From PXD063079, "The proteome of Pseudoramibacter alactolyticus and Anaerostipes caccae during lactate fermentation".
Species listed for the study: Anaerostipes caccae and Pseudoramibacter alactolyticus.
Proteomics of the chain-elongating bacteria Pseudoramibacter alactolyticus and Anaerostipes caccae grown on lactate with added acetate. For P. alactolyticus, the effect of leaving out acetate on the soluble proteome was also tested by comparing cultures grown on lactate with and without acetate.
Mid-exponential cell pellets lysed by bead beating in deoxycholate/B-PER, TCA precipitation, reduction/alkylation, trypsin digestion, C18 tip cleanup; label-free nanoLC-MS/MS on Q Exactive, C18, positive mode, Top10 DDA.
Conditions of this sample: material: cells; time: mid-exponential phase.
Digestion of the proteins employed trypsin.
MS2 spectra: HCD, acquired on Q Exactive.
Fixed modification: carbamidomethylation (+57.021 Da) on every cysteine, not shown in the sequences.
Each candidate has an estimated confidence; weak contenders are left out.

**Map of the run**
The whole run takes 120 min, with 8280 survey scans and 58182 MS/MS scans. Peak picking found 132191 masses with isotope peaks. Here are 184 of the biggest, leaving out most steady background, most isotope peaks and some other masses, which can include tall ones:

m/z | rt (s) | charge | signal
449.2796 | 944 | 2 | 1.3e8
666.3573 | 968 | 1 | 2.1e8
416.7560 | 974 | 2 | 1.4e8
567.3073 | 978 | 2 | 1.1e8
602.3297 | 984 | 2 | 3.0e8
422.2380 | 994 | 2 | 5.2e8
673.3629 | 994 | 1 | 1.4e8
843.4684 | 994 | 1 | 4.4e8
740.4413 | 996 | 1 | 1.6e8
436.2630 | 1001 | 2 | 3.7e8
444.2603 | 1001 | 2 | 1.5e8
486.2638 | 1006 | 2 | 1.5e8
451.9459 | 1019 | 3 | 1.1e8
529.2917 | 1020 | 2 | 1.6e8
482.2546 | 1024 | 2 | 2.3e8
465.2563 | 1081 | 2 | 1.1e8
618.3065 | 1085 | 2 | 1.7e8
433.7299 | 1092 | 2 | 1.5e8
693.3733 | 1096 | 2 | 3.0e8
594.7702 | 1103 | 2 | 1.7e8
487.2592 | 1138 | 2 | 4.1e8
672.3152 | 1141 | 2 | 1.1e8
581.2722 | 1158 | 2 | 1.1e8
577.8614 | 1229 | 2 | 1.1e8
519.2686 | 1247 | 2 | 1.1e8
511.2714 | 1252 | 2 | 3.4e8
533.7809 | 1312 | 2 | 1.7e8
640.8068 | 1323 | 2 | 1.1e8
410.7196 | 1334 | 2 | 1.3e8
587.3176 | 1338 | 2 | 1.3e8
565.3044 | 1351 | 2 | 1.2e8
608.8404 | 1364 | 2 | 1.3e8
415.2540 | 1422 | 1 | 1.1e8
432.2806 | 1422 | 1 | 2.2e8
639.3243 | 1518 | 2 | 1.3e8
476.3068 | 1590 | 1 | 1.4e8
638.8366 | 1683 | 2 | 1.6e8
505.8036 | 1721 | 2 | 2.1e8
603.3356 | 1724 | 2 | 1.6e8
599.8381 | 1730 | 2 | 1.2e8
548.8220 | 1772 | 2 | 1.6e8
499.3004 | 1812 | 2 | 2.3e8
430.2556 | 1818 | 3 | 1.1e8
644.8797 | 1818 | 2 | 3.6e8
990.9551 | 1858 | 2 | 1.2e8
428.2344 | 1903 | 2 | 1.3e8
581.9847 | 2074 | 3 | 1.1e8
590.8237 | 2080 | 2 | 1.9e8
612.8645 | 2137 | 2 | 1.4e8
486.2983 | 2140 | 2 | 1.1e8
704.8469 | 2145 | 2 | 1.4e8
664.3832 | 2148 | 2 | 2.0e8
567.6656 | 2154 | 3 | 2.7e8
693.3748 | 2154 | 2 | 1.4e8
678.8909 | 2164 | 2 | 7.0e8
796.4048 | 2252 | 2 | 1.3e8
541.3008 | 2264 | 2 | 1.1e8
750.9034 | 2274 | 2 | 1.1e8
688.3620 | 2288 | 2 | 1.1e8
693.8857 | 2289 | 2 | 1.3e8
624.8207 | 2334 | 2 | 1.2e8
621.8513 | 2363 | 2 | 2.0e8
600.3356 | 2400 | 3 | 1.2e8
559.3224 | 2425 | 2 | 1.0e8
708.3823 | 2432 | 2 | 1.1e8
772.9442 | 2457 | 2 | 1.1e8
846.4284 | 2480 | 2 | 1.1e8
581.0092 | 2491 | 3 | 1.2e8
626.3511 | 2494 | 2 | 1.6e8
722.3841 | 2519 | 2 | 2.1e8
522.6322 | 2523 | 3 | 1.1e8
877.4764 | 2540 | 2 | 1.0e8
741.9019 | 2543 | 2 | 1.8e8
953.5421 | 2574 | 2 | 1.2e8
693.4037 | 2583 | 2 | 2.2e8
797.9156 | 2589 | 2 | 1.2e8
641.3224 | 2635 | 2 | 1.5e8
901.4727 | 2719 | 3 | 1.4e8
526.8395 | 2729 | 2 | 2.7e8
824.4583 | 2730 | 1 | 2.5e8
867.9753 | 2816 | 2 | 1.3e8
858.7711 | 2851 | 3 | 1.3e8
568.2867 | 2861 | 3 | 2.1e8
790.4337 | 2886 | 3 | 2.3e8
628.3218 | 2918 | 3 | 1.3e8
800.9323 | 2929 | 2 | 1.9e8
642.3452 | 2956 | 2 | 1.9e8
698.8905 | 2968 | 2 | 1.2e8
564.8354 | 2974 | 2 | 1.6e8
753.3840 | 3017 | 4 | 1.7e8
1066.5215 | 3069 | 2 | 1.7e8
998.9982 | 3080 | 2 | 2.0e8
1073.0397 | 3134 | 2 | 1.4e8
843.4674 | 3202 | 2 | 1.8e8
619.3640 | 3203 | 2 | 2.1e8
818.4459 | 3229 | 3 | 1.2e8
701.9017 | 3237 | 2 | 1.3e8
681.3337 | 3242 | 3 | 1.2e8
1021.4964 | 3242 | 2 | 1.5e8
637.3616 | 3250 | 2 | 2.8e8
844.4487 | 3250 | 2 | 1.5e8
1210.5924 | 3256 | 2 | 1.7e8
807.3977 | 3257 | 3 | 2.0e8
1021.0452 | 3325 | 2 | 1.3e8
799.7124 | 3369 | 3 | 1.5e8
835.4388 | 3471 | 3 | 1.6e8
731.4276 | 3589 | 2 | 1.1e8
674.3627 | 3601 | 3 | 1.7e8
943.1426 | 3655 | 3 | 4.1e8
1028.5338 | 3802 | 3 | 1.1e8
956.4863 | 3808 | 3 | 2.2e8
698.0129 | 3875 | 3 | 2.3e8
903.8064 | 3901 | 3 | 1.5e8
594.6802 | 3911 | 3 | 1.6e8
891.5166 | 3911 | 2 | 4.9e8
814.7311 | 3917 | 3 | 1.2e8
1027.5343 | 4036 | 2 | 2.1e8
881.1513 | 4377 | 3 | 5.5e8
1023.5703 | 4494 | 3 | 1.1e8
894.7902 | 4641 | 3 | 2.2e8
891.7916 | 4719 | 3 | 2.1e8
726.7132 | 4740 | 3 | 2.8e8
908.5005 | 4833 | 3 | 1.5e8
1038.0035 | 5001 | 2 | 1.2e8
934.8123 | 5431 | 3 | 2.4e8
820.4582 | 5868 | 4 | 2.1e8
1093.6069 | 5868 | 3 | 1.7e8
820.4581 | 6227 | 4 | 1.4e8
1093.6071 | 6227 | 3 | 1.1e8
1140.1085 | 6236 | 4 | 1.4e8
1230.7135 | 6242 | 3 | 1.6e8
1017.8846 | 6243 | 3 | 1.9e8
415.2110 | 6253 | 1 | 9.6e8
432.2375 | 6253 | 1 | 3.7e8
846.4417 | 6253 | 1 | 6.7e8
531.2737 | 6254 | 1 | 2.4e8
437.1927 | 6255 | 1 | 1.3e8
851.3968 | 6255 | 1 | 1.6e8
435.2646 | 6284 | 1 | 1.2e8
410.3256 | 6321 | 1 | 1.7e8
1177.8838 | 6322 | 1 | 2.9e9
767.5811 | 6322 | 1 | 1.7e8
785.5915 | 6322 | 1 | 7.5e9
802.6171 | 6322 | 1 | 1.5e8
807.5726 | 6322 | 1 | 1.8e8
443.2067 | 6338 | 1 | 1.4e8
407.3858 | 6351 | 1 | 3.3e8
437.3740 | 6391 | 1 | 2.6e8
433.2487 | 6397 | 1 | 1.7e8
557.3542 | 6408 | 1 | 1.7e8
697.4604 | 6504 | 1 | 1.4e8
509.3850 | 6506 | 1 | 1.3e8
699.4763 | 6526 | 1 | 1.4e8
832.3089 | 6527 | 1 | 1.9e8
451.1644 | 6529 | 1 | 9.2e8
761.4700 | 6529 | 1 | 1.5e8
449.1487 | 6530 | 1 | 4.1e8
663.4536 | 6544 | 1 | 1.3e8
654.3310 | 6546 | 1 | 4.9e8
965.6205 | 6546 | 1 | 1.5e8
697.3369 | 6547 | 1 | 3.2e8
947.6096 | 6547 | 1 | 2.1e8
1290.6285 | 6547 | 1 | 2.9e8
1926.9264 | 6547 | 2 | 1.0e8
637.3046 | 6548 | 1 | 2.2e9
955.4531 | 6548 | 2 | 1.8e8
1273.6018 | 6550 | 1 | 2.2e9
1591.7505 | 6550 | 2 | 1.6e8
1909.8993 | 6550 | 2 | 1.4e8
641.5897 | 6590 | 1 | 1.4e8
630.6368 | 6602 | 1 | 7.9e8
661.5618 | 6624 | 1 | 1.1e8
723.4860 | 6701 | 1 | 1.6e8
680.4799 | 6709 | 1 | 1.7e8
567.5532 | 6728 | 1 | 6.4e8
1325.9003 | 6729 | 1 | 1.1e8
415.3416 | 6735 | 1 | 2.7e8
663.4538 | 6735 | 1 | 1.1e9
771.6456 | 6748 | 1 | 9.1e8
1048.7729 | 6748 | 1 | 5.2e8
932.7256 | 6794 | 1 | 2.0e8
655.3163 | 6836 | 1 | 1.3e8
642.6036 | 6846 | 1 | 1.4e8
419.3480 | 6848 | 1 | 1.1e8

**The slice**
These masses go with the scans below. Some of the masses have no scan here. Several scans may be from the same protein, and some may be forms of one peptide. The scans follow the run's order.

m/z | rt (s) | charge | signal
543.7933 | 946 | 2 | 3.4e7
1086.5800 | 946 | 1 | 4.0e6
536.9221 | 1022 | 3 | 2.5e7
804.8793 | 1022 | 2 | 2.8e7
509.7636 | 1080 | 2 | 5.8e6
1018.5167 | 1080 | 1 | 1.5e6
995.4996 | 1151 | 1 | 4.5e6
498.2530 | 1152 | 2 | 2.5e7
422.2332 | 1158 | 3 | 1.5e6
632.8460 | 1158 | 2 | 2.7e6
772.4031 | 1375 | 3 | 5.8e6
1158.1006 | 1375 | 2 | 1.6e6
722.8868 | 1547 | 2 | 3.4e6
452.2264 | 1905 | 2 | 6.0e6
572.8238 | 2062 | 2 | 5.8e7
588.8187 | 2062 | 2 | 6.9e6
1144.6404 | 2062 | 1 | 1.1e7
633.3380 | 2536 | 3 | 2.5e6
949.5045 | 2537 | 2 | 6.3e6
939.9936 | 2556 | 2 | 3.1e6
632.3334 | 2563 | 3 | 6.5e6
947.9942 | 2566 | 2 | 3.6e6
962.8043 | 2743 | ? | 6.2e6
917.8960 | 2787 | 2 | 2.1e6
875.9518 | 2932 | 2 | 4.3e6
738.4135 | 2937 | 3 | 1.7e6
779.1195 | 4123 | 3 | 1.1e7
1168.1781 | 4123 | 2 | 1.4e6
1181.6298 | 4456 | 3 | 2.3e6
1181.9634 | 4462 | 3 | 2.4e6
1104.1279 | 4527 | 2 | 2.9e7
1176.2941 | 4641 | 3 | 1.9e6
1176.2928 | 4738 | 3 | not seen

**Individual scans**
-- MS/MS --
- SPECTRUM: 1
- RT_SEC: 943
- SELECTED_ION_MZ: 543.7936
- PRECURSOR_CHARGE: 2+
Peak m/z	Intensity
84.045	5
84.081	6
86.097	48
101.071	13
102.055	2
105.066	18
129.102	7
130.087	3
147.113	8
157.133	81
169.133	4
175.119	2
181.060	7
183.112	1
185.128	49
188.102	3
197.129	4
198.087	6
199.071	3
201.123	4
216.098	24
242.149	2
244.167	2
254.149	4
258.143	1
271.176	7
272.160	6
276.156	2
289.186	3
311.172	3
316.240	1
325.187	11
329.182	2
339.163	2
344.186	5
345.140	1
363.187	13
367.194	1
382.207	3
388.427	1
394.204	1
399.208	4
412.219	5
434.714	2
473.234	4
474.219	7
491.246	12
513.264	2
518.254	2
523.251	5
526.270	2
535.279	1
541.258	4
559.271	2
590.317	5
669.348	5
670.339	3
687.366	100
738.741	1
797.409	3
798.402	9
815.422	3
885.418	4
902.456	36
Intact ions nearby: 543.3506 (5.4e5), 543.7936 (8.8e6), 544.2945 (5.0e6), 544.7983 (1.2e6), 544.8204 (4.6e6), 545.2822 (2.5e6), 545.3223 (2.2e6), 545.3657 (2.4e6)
Candidates, best first:
- ALSQPVQSEK: firm
Marked peaks:
147.11	y1 +K
276.16	y2 +E
363.19	y3 +S
491.25	y4 +Q
590.32	y5 +V
687.37	y6 +P
344.19	y6 2+
815.42	y7 +Q
902.46	y8 +S
185.13	b2 +AL
272.16	b3 +S
129.10	y1-H2O
130.09	y1-NH3
258.14	y2-H2O
473.23	y4-H2O
474.22	y4-NH3
669.35	y6-H2O
670.34	y6-NH3
797.41	y7-H2O
798.40	y7-NH3
399.21	y7-H2O 2+
254.15	b3-H2O
382.21	b4-H2O
157.13	a2
244.17	a3
535.28	precursor-NH3 2+
169.13	int PV-CO
183.11	int LS-H2O
188.10	int SQ-CO
197.13	int PV
198.09	int SQ-H2O
201.12	int LS
216.10	int SQ
311.17	int LSQ-H2O
325.19	int QPV
329.18	int LSQ
345.14	int QSE
412.22	int SQPV
541.26	int PVQSE
84.05	imm E-H2O
84.08	imm K-NH3
86.10	imm L/I
101.07	imm Q
102.06	imm E

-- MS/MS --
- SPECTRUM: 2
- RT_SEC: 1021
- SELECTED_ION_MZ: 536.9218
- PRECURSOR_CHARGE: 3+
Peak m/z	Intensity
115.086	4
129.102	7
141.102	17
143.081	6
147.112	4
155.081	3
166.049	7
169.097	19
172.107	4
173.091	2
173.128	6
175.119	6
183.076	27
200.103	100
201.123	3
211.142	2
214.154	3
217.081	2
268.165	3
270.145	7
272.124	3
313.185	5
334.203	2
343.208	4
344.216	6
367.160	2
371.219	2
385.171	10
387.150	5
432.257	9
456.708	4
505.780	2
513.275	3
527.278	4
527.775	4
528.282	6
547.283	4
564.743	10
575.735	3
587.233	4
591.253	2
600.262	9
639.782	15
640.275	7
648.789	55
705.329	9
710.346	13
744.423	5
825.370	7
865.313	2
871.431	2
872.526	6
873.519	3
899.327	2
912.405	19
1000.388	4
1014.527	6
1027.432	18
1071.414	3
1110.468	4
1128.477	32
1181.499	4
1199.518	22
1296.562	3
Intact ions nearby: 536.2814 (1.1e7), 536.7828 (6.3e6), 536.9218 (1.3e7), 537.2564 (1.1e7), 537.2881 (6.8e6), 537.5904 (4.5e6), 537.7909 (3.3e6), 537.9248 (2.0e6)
Candidates, best first:
- AQIPATDSDYDREK: firm
Marked peaks:
147.11	y1 +K
432.26	y3 +RE
547.28	y4 +D
710.35	y5 +Y
825.37	y6 +D
912.41	y7 +S
456.71	y7 2+
1027.43	y8 +D
1128.48	y9 +T
564.74	y9 2+
1199.52	y10 +A
600.26	y10 2+
1296.56	y11 +P
648.79	y11 2+
705.33	y12 2+ +I
200.10	b2 +AQ
313.19	b3 +I
129.10	y1-H2O
1110.47	y9-H2O
1181.50	y10-H2O
591.25	y10-H2O 2+
639.78	y11-H2O 2+
640.28	y11-NH3 2+
183.08	b2-NH3
172.11	a2
141.10	int PA-CO
155.08	int AT-H2O
169.10	int PA
173.09	int AT
211.14	int IP
217.08	int TD
270.15	int PAT
385.17	int PATD
587.23	int PATDSD

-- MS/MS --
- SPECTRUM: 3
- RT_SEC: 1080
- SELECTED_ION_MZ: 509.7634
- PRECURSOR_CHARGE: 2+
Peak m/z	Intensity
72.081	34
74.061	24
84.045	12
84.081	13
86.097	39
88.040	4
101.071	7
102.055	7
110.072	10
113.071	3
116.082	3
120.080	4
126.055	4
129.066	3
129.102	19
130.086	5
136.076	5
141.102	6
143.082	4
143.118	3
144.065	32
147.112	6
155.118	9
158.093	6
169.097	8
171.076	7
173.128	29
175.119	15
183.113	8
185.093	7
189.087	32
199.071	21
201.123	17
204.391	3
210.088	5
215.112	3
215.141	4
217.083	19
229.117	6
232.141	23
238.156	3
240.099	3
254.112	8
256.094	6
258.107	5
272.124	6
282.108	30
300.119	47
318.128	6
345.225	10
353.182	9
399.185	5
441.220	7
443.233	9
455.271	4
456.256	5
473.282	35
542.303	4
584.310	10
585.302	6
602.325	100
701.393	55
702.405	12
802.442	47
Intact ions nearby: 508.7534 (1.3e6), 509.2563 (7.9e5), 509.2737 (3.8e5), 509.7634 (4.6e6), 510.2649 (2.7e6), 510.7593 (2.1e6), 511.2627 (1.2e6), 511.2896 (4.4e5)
Candidates, best first:
- DTTVEQLGR: firm
Marked peaks:
175.12	y1 +R
232.14	y2 +G
345.23	y3 +L
473.28	y4 +Q
602.33	y5 +E
701.39	y6 +V
802.44	y7 +T
217.08	b2 +DT
318.13	b3 +T
158.09	y1-NH3
215.11	y2-NH3
455.27	y4-H2O
456.26	y4-NH3
584.31	y5-H2O
585.30	y5-NH3
199.07	b2-H2O
300.12	b3-H2O
399.19	b4-H2O
88.04	a1
189.09	a2
173.13	int TV-CO
183.11	int TV-H2O
201.12	int TV
229.12	int VE
240.10	int EQ-H2O
258.11	int EQ
72.08	imm V
74.06	imm T
84.05	imm E-H2O
86.10	imm L/I
101.07	imm Q
102.06	imm E

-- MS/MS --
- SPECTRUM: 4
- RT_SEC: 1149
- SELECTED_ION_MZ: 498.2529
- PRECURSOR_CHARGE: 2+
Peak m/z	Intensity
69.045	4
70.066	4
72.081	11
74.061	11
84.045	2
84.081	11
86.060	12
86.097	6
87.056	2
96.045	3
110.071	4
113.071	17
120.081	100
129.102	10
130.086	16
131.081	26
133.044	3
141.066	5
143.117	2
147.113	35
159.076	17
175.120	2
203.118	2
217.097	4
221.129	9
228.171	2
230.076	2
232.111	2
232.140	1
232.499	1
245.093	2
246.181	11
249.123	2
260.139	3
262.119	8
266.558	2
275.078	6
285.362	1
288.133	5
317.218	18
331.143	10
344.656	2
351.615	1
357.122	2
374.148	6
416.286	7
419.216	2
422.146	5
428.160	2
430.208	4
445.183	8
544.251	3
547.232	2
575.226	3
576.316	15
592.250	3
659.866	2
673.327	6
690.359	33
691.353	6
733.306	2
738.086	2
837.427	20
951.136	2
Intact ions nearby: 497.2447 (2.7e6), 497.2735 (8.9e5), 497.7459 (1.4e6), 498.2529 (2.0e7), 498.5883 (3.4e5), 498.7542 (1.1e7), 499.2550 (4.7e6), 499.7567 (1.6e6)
Candidates, best first:
- GTFNCVAVK: firm
Marked peaks:
147.11	y1 +K
246.18	y2 +V
317.22	y3 +A
416.29	y4 +V
576.32	y5 +C
690.36	y6 +N
837.43	y7 +F
419.22	y7 2+
159.08	b2 +GT
129.10	y1-H2O
130.09	y1-NH3
228.17	y2-H2O
673.33	y6-NH3
141.07	b2-H2O
288.13	b3-H2O
131.08	a2
221.13	int TF-CO
249.12	int TF
262.12	int FN
275.08	int NC
331.14	int CVA
374.15	int NCV
422.15	int FNC
430.21	int CVAV
445.18	int NCVA
72.08	imm V
74.06	imm T
84.08	imm K-NH3
87.06	imm N
120.08	imm F
133.04	imm C(cam)

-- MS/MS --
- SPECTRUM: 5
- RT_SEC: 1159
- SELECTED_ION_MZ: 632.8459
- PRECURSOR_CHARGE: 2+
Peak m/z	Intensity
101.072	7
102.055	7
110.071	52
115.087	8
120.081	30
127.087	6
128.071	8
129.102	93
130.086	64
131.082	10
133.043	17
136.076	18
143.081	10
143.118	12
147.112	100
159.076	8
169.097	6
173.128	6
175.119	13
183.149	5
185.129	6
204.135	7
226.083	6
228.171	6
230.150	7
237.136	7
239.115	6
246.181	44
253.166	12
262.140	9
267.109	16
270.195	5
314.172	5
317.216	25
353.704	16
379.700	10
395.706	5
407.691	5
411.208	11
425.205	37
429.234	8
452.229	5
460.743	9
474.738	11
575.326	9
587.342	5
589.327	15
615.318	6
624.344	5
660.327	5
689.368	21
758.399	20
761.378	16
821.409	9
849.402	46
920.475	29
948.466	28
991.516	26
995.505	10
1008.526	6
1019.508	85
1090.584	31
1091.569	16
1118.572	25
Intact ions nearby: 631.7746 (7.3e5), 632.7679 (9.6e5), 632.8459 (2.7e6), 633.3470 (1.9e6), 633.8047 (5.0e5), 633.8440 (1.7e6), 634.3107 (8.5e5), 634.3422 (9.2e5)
Compared with scan 4, this peptide measures about 269.19 Da heavier. Shared peaks include that scan's y1, y2 and y3.
Candidates, best first:
- LRGTFNCVAVK: firm
Marked peaks:
147.11	y1 +K
246.18	y2 +V
317.22	y3 +A
995.51	y9
270.20	b2 +LR
575.33	b5 +GTF
689.37	b6 +N
849.40	b7 +C
425.21	b7 2+
948.47	b8 +V
474.74	b8 2+
1019.51	b9 +A
1118.57	b10 +V
129.10	y1-H2O
130.09	y1-NH3
228.17	y2-H2O
920.48	y8-H2O
460.74	y8-H2O 2+
253.17	b2-NH3
821.41	a7
991.52	a9
1090.58	a10
131.08	int GT-CO
159.08	int GT
120.08	imm F
133.04	imm C(cam)

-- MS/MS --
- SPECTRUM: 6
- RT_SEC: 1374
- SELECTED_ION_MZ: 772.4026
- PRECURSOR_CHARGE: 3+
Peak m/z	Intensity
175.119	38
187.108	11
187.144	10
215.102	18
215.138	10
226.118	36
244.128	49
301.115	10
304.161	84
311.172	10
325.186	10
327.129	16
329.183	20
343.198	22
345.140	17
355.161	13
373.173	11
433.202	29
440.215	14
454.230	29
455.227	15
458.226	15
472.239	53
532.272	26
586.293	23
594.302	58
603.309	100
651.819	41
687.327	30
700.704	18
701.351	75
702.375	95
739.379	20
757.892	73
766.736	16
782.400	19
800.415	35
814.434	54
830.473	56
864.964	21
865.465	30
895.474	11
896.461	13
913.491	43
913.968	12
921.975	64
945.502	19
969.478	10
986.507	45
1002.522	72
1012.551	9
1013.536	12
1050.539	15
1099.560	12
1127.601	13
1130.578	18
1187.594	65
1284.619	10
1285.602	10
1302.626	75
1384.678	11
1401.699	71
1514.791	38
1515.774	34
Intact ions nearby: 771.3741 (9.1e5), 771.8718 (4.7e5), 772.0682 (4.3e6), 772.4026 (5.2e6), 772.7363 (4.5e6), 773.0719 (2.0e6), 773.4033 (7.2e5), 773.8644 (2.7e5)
Candidates, best first:
- VDKENTIIVDGQGDKVAVEER selected as M+1: firm
Marked peaks:
175.12	y1 +R
304.16	y2 +E
433.20	y3 +E
532.27	y4 +V
603.31	y5 +A
702.38	y6 +V
830.47	y7 +K
945.50	y8 +D
1002.52	y9 +G
1130.58	y10 +Q
1187.59	y11 +G
594.30	y11 2+
1302.63	y12 +D
651.82	y12 2+
1401.70	y13 +V
701.35	y13 2+
1514.79	y14 +I
757.89	y14 2+
814.43	y15 2+ +I
864.96	y16 2+ +T
921.98	y17 2+ +N
986.51	y18 2+ +E
1050.54	y19 2+ +K
700.70	y19 3+
215.10	b2 +VD
343.20	b3 +K
472.24	b4 +E
687.33	b6 +NT
800.42	b7 +I
913.49	b8 +I
1012.55	b9 +V
1127.60	b10 +D
1284.62	y12-H2O
1285.60	y12-NH3
1384.68	y13-NH3
1099.56	y20-NH3 2+
325.19	b3-H2O
454.23	b4-H2O
782.40	b7-H2O
895.47	b8-H2O
896.46	b8-NH3
187.11	a2
187.14	int TI-CO
215.14	int TI
244.13	int DK
301.12	int DGQ
311.17	int NTI-H2O
327.13	int ENT-H2O
329.18	int NTI
345.14	int ENT
355.16	int DKE-H2O
373.17	int DKE
458.23	int ENTI
865.47	y16 2+ isotope

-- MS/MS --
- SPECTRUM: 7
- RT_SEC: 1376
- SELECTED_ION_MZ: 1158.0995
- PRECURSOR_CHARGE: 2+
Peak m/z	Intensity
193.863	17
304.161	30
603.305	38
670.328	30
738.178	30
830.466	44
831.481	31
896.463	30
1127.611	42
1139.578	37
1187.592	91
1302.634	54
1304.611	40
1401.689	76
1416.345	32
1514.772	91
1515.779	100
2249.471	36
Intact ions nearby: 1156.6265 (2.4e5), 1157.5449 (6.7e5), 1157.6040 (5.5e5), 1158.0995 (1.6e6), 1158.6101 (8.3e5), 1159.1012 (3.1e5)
Candidates, best first:
- VDKENTIIVDGQGDKVAVEER selected as M+1: good
Marked peaks:
304.16	y2 +ER
603.31	y5 +AVE
830.47	y7 +KV
1187.59	y11
1302.63	y12 +D
1401.69	y13 +V
1514.77	y14 +I
896.46	b8-NH3
1515.78	y14 isotope

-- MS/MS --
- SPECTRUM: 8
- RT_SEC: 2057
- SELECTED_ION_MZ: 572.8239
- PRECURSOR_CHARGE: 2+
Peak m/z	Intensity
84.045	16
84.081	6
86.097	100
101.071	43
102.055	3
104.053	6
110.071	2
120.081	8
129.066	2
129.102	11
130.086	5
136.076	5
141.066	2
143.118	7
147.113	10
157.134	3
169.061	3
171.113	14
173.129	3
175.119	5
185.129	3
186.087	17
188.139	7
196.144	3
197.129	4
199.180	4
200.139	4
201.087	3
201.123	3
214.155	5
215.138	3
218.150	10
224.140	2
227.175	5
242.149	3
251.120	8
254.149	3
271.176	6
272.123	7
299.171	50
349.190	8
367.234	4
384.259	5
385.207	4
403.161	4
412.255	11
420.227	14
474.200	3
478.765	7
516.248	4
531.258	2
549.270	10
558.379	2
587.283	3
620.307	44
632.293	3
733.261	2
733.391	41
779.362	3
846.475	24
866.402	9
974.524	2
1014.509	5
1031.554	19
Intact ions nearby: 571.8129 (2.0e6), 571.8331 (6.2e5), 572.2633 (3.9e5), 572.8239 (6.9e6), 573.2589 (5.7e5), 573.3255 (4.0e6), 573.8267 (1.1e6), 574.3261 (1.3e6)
Candidates, best first:
- IGQLIAEAMAK: firm
Marked peaks:
147.11	y1 +K
218.15	y2 +A
349.19	y3 +M
420.23	y4 +A
549.27	y5 +E
620.31	y6 +A
733.39	y7 +I
846.48	y8 +L
974.52	y9 +Q
1031.55	y10 +G
171.11	b2 +IG
299.17	b3 +Q
412.26	b4 +L
129.10	y1-H2O
130.09	y1-NH3
200.14	y2-H2O
201.12	y2-NH3
531.26	y5-H2O
478.77	y9-H2O 2+
143.12	a2
271.18	a3
384.26	a4
157.13	int IA-CO
185.13	int IA
186.09	int GQ
199.18	int LI-CO
201.09	int AE
214.16	int QL-CO
227.18	int LI
242.15	int QL
272.12	int AEA
385.21	int IAEA
403.16	int AEAM
84.05	imm E-H2O
84.08	imm K-NH3
86.10	imm L/I
101.07	imm Q
102.06	imm E
104.05	imm M

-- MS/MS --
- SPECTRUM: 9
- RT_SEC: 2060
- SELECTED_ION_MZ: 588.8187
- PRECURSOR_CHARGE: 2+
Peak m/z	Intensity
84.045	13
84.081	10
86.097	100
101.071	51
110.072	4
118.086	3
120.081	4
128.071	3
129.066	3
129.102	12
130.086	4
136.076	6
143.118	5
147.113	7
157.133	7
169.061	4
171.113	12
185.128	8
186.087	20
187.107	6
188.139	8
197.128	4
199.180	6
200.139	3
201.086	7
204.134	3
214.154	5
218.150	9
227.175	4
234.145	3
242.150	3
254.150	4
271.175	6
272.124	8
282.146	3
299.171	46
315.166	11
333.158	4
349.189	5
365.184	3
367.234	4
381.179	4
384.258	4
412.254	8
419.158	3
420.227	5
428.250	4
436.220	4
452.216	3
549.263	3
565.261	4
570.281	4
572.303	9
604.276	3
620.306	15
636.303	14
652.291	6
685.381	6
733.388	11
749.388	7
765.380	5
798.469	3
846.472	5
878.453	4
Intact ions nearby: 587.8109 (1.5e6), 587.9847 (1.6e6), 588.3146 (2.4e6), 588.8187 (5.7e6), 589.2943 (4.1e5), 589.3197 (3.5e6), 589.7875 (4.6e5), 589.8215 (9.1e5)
Candidates, best first: no reliable match

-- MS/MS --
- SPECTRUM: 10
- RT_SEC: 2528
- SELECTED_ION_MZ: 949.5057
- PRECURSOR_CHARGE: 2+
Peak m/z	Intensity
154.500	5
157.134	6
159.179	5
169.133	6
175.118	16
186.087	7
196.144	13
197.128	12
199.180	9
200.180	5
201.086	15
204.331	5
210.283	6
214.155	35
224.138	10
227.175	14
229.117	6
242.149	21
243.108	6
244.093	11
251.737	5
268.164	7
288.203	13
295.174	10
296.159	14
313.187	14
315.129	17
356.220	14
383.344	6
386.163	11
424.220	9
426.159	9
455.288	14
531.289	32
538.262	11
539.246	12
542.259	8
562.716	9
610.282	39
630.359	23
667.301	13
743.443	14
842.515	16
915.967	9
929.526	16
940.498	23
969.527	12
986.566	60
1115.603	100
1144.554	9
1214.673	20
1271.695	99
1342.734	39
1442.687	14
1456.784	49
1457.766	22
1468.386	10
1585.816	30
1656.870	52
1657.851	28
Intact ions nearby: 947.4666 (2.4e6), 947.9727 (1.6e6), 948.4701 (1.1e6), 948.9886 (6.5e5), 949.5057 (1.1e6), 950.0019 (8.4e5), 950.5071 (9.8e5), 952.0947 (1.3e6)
Candidates, best first:
- QIAENAGVEGSVIVNELR: firm
Marked peaks:
175.12	y1 +R
288.20	y2 +L
531.29	y4 +NE
630.36	y5 +V
743.44	y6 +I
842.52	y7 +V
986.57	y9 +GS
1115.60	y10 +E
1214.67	y11 +V
1271.70	y12 +G
1342.73	y13 +A
1456.78	y14 +N
1585.82	y15 +E
1656.87	y16 +A
242.15	b2 +QI
313.19	b3 +A
969.53	y9-NH3
224.14	b2-H2O
295.17	b3-H2O
296.16	b3-NH3
424.22	b4-H2O
538.26	b5-H2O
539.25	b5-NH3
610.28	b6-NH3
667.30	b7-NH3
214.16	a2
940.50	precursor-H2O 2+
186.09	int NA
201.09	int AE
229.12	int VE
243.11	int NAG
244.09	int EN
315.13	int AEN

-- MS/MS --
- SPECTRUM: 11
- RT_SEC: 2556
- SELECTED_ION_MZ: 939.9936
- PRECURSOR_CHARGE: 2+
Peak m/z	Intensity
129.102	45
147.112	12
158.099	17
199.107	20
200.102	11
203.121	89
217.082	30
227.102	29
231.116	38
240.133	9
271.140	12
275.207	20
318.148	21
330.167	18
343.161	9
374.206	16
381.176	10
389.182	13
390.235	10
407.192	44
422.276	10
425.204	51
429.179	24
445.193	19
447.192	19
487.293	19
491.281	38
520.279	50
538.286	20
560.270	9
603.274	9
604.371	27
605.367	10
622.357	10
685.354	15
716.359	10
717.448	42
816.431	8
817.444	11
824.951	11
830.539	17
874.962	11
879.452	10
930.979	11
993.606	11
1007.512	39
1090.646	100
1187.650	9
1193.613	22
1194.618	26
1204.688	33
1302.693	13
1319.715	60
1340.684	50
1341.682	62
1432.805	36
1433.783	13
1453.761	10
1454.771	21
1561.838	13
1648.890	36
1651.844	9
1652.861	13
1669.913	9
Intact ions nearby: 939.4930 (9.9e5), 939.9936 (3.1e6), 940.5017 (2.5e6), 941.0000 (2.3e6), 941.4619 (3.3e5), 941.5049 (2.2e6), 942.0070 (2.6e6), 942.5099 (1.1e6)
Candidates, best first:
- MVSELDNPYILITDKK: good
Marked peaks:
147.11	y1 +K
275.21	y2 +K
390.24	y3 +D
491.28	y4 +T
604.37	y5 +I
717.45	y6 +L
830.54	y7 +I
993.61	y8 +Y
1090.65	y9 +P
1204.69	y10 +N
1319.72	y11 +D
1432.81	y12 +L
1561.84	y13 +E
1648.89	y14 +S
824.95	y14 2+
231.12	b2 +MV
318.15	b3 +S
447.19	b4 +E
560.27	b5 +L
129.10	y1-H2O
1187.65	y10-NH3
1302.69	y11-NH3
816.43	y14-NH3 2+
429.18	b4-H2O
203.12	a2
930.98	precursor-H2O 2+
217.08	int SE
330.17	int SEL
343.16	int LDN
374.21	int PYI
445.19	int SELD
487.29	int PYIL

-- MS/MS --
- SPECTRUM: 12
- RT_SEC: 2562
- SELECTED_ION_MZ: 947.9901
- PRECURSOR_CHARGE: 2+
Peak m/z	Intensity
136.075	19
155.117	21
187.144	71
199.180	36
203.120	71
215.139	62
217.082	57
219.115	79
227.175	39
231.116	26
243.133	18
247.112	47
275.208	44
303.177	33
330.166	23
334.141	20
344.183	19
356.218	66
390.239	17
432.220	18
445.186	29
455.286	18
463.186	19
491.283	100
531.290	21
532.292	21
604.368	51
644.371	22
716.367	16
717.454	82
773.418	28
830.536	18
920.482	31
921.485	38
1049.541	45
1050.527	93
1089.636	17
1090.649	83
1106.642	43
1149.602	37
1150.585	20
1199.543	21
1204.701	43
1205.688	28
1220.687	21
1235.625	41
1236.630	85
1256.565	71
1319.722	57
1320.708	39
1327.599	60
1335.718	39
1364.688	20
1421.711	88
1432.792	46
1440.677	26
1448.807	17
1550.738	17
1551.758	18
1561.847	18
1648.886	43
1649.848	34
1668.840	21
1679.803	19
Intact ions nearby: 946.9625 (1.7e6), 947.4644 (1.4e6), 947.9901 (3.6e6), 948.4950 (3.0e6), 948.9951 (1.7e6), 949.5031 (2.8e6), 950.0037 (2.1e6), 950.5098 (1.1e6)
Compared with scan 11, the neutral mass is about 15.99 Da heavier. Shared peaks include that scan's y6, y7, y9, y10, y11, y12, y13 and y14. Shifted by that mass: that scan's b2 to 247.11, b3 to 334.14, b4 to 463.19.
Candidates, best first:
- M[+15.9949]VSELDNPYILITDKK: good
Marked peaks:
275.21	y2 +KK
390.24	y3 +D
491.28	y4 +T
604.37	y5 +I
717.45	y6 +L
830.54	y7 +I
1090.65	y9 +PY
1204.70	y10 +N
1319.72	y11 +D
1432.79	y12 +L
1561.85	y13 +E
1648.89	y14 +S
247.11	b2 +M[+15.9949]V
334.14	b3 +S
463.19	b4 +E
219.12	a2
330.17	int SEL
136.08	imm Y

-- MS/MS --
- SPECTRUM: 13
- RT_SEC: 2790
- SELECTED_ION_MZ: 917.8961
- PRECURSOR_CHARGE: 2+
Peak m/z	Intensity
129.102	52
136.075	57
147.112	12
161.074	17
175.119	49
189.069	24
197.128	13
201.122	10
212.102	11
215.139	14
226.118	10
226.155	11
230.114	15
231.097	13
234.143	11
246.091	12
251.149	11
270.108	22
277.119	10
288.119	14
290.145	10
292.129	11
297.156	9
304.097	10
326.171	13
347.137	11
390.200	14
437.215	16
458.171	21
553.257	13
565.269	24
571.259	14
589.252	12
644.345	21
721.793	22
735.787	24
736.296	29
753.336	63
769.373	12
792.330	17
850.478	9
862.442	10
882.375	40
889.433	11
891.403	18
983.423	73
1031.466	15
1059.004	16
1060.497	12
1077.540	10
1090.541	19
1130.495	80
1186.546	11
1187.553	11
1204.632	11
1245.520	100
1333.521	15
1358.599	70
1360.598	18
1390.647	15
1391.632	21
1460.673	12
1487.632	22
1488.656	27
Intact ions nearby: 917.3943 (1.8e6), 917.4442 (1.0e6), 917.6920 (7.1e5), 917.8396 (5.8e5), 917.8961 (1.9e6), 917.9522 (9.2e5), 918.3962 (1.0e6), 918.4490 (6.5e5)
Candidates, best first:
- GMGTELDFTEGMQFDR selected as M+1: firm
Marked peaks:
175.12	y1 +R
290.15	y2 +D
437.22	y3 +F
565.27	y4 +Q
753.34	y6 +GM
882.38	y7 +E
983.42	y8 +T
1130.50	y9 +F
1245.52	y10 +D
1358.60	y11 +L
1487.63	y12 +E
189.07	b2 +GM
246.09	b3 +G
347.14	b4 +T
458.17	b5-H2O
571.26	b6-H2O
161.07	a2
231.10	int TE
270.11	int GTE-H2O
288.12	int GTE

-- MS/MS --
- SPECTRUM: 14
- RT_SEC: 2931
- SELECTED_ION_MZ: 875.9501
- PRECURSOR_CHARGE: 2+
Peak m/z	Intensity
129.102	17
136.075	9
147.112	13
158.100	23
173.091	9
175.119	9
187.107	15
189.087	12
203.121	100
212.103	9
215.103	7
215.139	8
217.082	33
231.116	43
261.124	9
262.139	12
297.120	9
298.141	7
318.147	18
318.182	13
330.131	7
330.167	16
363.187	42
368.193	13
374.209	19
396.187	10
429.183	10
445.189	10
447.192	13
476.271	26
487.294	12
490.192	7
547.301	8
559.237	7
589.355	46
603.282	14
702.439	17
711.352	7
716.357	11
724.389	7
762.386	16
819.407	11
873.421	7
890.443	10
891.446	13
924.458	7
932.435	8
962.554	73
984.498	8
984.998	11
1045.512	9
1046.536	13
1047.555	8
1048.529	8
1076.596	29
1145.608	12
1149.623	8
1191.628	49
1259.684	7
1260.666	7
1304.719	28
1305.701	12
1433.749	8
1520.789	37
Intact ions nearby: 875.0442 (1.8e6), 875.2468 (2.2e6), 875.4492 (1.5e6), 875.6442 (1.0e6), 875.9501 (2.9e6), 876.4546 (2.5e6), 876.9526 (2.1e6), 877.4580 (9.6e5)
Compared with scan 11, the neutral mass is about 128.09 Da lighter. The peaks in common include that scan's b2, b3, b4 and y1. Shifted by that mass: scan 11's y4 to 363.19 (y3 here), y5 to 476.27 (y4 here), y6 to 589.36 (y5 here), y7 to 702.44 (y6 here), y9 to 962.55 (y8 here).
Candidates, best first:
- MVSELDNPYILITDK: firm
Marked peaks:
147.11	y1 +K
262.14	y2 +D
363.19	y3 +T
476.27	y4 +I
589.36	y5 +L
702.44	y6 +I
962.55	y8 +PY
1076.60	y9 +N
1191.63	y10 +D
1304.72	y11 +L
1433.75	y12 +E
1520.79	y13 +S
231.12	b2 +MV
318.15	b3 +S
447.19	b4 +E
129.10	y1-H2O
429.18	b4-H2O
203.12	a2
187.11	int VS
189.09	int SE-CO
212.10	int NP
215.14	int IT
217.08	int SE
261.12	int PY
330.17	int SEL
374.21	int PYI
445.19	int SELD
487.29	int PYIL
490.19	int DNPY
136.08	imm Y

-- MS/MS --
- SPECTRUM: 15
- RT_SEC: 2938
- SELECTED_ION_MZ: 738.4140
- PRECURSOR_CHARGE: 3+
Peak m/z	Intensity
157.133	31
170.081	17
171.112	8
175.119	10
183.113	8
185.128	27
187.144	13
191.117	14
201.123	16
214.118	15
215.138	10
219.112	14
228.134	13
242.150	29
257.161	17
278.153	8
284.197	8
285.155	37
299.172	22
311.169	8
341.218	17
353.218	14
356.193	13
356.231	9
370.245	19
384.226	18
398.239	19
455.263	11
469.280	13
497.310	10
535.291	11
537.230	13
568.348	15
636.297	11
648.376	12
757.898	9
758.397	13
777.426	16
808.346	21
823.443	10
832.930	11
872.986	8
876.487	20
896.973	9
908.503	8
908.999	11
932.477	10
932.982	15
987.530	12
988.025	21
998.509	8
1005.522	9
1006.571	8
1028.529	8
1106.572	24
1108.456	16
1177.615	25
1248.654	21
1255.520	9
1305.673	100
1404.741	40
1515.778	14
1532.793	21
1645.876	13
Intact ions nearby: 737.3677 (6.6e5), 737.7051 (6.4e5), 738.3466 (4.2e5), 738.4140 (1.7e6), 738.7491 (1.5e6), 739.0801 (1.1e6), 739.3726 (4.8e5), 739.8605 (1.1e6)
Candidates, best first:
- LAGGVAVIQVGAATEVELKEMK: firm
Marked peaks:
278.15	y2 +MK
535.29	y4 +KE
648.38	y5 +L
777.43	y6 +E
876.49	y7 +V
1005.52	y8 +E
1106.57	y9 +T
1177.62	y10 +A
1248.65	y11 +A
1305.67	y12 +G
1404.74	y13 +V
1532.79	y14 +Q
1645.88	y15 +I
823.44	y15 2+
872.99	y16 2+ +V
908.50	y17 2+ +A
185.13	b2 +LA
242.15	b3 +G
299.17	b4 +G
398.24	b5 +V
469.28	b6 +A
568.35	b7 +V
987.53	y8-H2O
1515.78	y14-NH3
757.90	y14-H2O 2+
758.40	y14-NH3 2+
157.13	a2
370.25	a5
171.11	int VA
214.12	int GGV
228.13	int QV
284.20	int AVI
285.16	int QVG
341.22	int VIQ
356.19	int QVGA
909.00	y17 2+ isotope

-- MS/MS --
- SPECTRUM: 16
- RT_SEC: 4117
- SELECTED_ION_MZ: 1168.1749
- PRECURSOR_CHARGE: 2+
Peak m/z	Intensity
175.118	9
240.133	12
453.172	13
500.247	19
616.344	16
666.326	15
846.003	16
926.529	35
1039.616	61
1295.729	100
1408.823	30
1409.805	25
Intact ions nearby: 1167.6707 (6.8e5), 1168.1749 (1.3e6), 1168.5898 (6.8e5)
Candidates, best first:
- KISNIQEILPVLEQIVQQGGK selected as M+1: tentative
Marked peaks:
616.34	y6
1295.73	y12
1408.82	y13 +L
926.53	b8
1039.62	b9 +L
500.25	y5-NH3

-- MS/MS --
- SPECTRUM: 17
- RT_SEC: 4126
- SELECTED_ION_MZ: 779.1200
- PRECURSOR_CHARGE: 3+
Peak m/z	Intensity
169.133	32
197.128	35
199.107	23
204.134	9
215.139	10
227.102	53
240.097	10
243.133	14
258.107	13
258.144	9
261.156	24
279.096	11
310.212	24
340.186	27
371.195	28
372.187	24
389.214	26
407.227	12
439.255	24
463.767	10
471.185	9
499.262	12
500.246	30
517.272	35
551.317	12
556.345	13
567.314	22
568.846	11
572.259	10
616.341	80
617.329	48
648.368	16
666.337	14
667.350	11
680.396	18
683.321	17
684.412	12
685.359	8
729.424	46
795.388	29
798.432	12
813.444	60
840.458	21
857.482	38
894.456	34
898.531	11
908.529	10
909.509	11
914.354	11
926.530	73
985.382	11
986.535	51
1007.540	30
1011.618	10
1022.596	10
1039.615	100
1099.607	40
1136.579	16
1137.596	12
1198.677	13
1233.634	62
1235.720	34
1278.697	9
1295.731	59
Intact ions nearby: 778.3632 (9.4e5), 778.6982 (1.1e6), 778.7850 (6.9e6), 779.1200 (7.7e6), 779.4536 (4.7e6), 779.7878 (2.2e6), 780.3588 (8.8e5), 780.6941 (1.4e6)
Candidates, best first:
- KISNIQEILPVLEQIVQQGGK selected as M+1: firm
Marked peaks:
204.13	y2 +GK
261.16	y3 +G
389.21	y4 +Q
517.27	y5 +Q
616.34	y6 +V
729.42	y7 +I
857.48	y8 +Q
1099.61	y10 +LE
1198.68	y11 +V
1295.73	y12 +P
648.37	y12 2+
556.35	b5
813.44	b7 +QE
407.23	b7 2+
926.53	b8 +I
463.77	b8 2+
1039.62	b9 +L
372.19	y4-NH3
500.25	y5-NH3
840.46	y8-NH3
1278.70	y12-NH3
909.51	b8-NH3
1022.60	b9-NH3
898.53	a8
1011.62	a9
169.13	int PV-CO
197.13	int PV
215.14	int EI-CO
240.10	int QE-H2O
243.13	int EI
258.11	int QE
310.21	int LPV
371.20	int IQE
439.26	int PVLE
567.31	int PVLEQ
680.40	int PVLEQI

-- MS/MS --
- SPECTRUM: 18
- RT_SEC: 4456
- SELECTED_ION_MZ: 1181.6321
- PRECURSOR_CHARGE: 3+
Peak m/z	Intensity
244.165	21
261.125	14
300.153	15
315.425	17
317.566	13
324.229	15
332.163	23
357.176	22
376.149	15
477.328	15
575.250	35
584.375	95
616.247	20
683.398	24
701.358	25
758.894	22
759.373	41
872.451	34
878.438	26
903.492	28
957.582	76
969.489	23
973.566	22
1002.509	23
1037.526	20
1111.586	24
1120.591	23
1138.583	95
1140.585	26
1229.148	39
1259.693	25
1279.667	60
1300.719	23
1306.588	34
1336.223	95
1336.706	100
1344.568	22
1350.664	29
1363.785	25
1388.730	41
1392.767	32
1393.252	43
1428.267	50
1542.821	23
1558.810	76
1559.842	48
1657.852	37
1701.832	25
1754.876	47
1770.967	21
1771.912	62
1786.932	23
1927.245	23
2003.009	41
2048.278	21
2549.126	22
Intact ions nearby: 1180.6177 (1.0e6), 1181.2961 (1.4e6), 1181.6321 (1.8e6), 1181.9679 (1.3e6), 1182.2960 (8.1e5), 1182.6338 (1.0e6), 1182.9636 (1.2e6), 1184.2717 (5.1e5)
Candidates, best first:
- AM[+15.9949]LQDIAILTGGQVISEEVGLELKDTTVEQLGR: good
Marked peaks:
903.49	y8
1259.69	y11 +LKD
1388.73	y12 +E
1786.93	y16
2003.01	y18 +SE
1229.15	y23 2+
1279.67	y24 2+ +T
1336.22	y25 2+ +L
1392.77	y26 2+ +I
1428.27	y27 2+ +A
332.16	b3 +AM[+15.9949]L
575.25	b5 +QD
759.37	b7 +IA
872.45	b8 +I
300.15	int DIA
357.18	int LQD

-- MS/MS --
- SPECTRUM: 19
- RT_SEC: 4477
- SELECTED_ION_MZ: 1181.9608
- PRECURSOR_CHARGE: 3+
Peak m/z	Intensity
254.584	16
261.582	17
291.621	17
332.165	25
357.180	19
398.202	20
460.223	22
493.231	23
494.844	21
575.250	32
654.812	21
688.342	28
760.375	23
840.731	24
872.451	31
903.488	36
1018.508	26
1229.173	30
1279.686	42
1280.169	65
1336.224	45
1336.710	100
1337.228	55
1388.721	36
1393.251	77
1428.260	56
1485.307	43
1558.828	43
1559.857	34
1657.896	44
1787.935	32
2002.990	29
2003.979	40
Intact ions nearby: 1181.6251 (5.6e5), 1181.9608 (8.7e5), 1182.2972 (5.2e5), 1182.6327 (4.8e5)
Candidates, best first:
- AM[+15.9949]LQDIAILTGGQVISEEVGLELKDTTVEQLGR selected as M+1: good
- AM[+15.9949]LQDIAILTGGQ[+0.9840]VISEEVGLELKDTTVEQLGR: speculative
Marked peaks (first sequence):
903.49	y8
1018.51	y9 +D
1388.72	y12 +ELK
1558.83	y14 +GL
1657.90	y15 +V
2002.99	y18 +SEE
1279.69	y24 2+
1336.22	y25 2+ +L
1428.26	y27 2+ +AI
332.17	b3 +AM[+15.9949]L
460.22	b4 +Q
575.25	b5 +D
688.34	b6 +I
872.45	b8 +AI
2003.98	y18 isotope

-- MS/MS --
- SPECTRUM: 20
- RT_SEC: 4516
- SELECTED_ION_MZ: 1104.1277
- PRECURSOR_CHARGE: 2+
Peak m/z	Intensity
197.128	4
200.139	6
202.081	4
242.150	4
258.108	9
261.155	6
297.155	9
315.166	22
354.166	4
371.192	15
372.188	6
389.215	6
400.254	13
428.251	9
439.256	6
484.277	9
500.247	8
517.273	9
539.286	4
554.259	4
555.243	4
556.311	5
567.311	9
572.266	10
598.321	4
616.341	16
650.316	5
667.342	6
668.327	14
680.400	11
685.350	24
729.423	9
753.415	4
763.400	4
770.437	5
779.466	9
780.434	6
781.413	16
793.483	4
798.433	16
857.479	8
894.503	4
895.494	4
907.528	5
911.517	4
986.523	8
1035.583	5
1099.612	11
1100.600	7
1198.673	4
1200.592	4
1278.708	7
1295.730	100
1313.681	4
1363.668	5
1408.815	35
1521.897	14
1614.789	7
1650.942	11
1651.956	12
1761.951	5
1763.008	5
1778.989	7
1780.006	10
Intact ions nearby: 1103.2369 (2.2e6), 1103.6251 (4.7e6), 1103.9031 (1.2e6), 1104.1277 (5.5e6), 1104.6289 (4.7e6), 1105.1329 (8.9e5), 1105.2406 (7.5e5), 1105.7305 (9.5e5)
Candidates, best first:
- ISNIQEILPVLEQIVQQGGK selected as M+1: firm
Marked peaks:
261.16	y3 +GGK
389.22	y4 +Q
517.27	y5 +Q
616.34	y6 +V
729.42	y7 +I
857.48	y8 +Q
986.52	y9 +E
1099.61	y10 +L
1198.67	y11 +V
1295.73	y12 +P
1408.82	y13 +L
1521.90	y14 +I
1650.94	y15 +E
1778.99	y16 +Q
315.17	b3 +ISN
428.25	b4 +I
556.31	b5 +Q
685.35	b6 +E
798.43	b7 +I
911.52	b8 +L
372.19	y4-NH3
500.25	y5-NH3
1278.71	y12-NH3
297.16	b3-H2O
539.29	b5-NH3
667.34	b6-H2O
668.33	b6-NH3
781.41	b7-NH3
400.25	a4
770.44	a7
197.13	int PV
202.08	int SN
242.15	int IQ
258.11	int QE
371.19	int IQE
439.26	int PVLE
484.28	int IQEI
567.31	int PVLEQ
680.40	int PVLEQI
1651.96	y15 isotope
1780.01	y16 isotope

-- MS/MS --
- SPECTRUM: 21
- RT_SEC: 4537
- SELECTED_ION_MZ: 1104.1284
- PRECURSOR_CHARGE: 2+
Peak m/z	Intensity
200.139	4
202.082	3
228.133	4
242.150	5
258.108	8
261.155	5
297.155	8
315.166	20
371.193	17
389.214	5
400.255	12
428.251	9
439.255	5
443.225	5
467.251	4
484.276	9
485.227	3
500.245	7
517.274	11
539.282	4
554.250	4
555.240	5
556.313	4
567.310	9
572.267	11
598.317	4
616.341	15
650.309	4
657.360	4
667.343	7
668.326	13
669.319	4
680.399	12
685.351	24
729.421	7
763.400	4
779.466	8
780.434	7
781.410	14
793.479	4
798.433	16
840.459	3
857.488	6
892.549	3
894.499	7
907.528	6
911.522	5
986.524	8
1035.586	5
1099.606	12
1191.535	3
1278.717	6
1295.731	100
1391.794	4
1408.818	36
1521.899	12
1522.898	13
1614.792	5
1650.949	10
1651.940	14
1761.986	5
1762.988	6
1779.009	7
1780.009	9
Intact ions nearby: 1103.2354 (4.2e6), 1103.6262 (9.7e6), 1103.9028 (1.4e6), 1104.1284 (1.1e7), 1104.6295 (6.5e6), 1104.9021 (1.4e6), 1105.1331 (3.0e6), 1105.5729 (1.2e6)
Candidates, best first:
- ISNIQEILPVLEQIVQQGGK selected as M+1: firm
Marked peaks:
261.16	y3 +GGK
389.21	y4 +Q
517.27	y5 +Q
616.34	y6 +V
729.42	y7 +I
857.49	y8 +Q
986.52	y9 +E
1099.61	y10 +L
1295.73	y12 +PV
1408.82	y13 +L
1521.90	y14 +I
1650.95	y15 +E
1779.01	y16 +Q
315.17	b3 +ISN
428.25	b4 +I
556.31	b5 +Q
685.35	b6 +E
798.43	b7 +I
911.52	b8 +L
500.25	y5-NH3
840.46	y8-NH3
1278.72	y12-NH3
1391.79	y13-NH3
1761.99	y16-NH3
297.16	b3-H2O
539.28	b5-NH3
667.34	b6-H2O
668.33	b6-NH3
780.43	b7-H2O
781.41	b7-NH3
894.50	b8-NH3
400.26	a4
657.36	a6
200.14	int NI-CO
202.08	int SN
228.13	int NI
242.15	int IQ
258.11	int QE
371.19	int IQE
439.26	int PVLE
443.23	int SNIQ
484.28	int IQEI
567.31	int PVLEQ
680.40	int PVLEQI
1522.90	y14 isotope
1651.94	y15 isotope
1762.99	y16-NH3 isotope
1780.01	y16 isotope

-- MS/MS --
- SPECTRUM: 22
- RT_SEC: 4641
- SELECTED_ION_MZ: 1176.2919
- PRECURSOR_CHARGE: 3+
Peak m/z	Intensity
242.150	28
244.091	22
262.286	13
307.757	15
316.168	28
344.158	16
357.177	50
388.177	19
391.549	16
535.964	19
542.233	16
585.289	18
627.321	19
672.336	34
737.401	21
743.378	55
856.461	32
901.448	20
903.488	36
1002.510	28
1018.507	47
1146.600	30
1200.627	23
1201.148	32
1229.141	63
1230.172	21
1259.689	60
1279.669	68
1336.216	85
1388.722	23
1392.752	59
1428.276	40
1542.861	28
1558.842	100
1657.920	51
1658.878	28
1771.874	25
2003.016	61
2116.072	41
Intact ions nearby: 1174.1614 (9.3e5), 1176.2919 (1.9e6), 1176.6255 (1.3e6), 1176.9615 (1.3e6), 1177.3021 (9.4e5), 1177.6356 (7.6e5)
Against scan 18, this peptide measures about 16.02 Da lighter. Recurring here: that scan's y11, y12, y18, y23 2+, y24 2+, y25 2+, y26 2+ and y27 2+.
Candidates, best first:
- AMLQDIAILTGGQVISEEVGLELKDTTVEQLGR: firm
Marked peaks:
903.49	y8
1018.51	y9 +D
1146.60	y10 +K
1259.69	y11 +L
1388.72	y12 +E
1558.84	y14 +GL
1657.92	y15 +V
2003.02	y18 +SEE
2116.07	y19 +I
1200.63	y22 2+ +GQV
1229.14	y23 2+ +G
1279.67	y24 2+ +T
1336.22	y25 2+ +L
1392.75	y26 2+ +I
1428.28	y27 2+ +A
316.17	b3 +AML
672.34	b6 +QDI
743.38	b7 +A
856.46	b8 +I
585.29	y5-NH3
542.23	b5-NH3
242.15	int LQ
244.09	int QD
344.16	int TGGQ
357.18	int LQD

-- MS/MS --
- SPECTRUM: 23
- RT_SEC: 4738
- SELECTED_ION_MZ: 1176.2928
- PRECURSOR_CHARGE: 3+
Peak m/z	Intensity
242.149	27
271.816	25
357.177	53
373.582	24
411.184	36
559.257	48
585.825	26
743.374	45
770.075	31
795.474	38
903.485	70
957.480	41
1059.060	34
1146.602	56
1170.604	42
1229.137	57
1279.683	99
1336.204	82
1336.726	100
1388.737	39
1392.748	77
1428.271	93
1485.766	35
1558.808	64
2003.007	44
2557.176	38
Same precursor as scan 22, but 2 min later. The peaks in common include that scan's y10, y12, y18, y23 2+, y24 2+, y25 2+, y26 2+ and y27 2+.
Candidates, best first:
- AMLQDIAILTGGQVISEEVGLELKDTTVEQLGR: good
Marked peaks:
903.49	y8
1146.60	y10 +KD
1388.74	y12 +EL
2003.01	y18
1229.14	y23 2+
1279.68	y24 2+ +T
1336.20	y25 2+ +L
1392.75	y26 2+ +I
1428.27	y27 2+ +A
559.26	b5
743.37	b7 +IA
1170.60	precursor-NH3 3+
242.15	int LQ
357.18	int LQD

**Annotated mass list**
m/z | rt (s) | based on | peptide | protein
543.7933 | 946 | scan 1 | ALSQPVQSEK | groL
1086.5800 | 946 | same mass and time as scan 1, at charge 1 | ALSQPVQSEK | groL
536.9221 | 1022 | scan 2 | AQIPATDSDYDREK | groL
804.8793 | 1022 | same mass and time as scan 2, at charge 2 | AQIPATDSDYDREK | groL
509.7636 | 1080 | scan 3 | DTTVEQLGR | groL
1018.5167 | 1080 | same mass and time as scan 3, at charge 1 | DTTVEQLGR | groL
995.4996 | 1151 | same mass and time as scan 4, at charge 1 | GTFNCVAVK | groL
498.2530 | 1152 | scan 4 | GTFNCVAVK | groL
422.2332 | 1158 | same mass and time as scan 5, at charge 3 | LRGTFNCVAVK | groL
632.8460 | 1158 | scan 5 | LRGTFNCVAVK | groL
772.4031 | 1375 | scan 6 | VDKENTIIVDGQGDKVAVEER selected as M+1 | groL
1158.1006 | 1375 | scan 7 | VDKENTIIVDGQGDKVAVEER selected as M+1 | groL
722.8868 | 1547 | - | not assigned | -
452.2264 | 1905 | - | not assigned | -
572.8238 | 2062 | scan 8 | IGQLIAEAMAK | groL
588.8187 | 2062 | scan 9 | not assigned | -
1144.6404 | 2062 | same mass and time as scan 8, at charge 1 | IGQLIAEAMAK | groL
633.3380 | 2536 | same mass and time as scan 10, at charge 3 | QIAENAGVEGSVIVNELR | groL
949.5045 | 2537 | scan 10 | QIAENAGVEGSVIVNELR | groL
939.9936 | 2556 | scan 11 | MVSELDNPYILITDKK | groL
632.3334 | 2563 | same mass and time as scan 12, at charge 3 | M[+15.9949]VSELDNPYILITDKK | groL
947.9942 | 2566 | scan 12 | M[+15.9949]VSELDNPYILITDKK | groL
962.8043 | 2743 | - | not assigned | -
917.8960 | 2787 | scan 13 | GMGTELDFTEGMQFDR selected as M+1 | groL
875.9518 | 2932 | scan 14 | MVSELDNPYILITDK | groL
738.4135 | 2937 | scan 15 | LAGGVAVIQVGAATEVELKEMK | groL
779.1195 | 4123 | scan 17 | KISNIQEILPVLEQIVQQGGK selected as M+1 | groL
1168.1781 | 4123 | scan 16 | KISNIQEILPVLEQIVQQGGK selected as M+1 (uncertain) | groL, if the peptide is right
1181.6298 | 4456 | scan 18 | AM[+15.9949]LQDIAILTGGQVISEEVGLELKDTTVEQLGR | groL
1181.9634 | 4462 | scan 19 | AM[+15.9949]LQDIAILTGGQVISEEVGLELKDTTVEQLGR selected as M+1 | groL
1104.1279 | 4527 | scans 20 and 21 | ISNIQEILPVLEQIVQQGGK selected as M+1 | groL
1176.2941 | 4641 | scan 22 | AMLQDIAILTGGQVISEEVGLELKDTTVEQLGR | groL
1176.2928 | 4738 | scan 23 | AMLQDIAILTGGQVISEEVGLELKDTTVEQLGR | groL

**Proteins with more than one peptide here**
- Scans 1, 2, 3, 4, 5, 6, 7, 8, 10, 11, 12, 13, 14, 15, 17, 18, 19, 20, 21, 22 and 23: 15 peptides of Chaperonin GroEL (groL, E6MF26). These scans cover residues 132-141, 156-166, 180-195, 209-244, 265-275, 285-317, 323-343, 349-362, 370-391 and 452-469 of its 542 residues. Scan 16 may belong here too.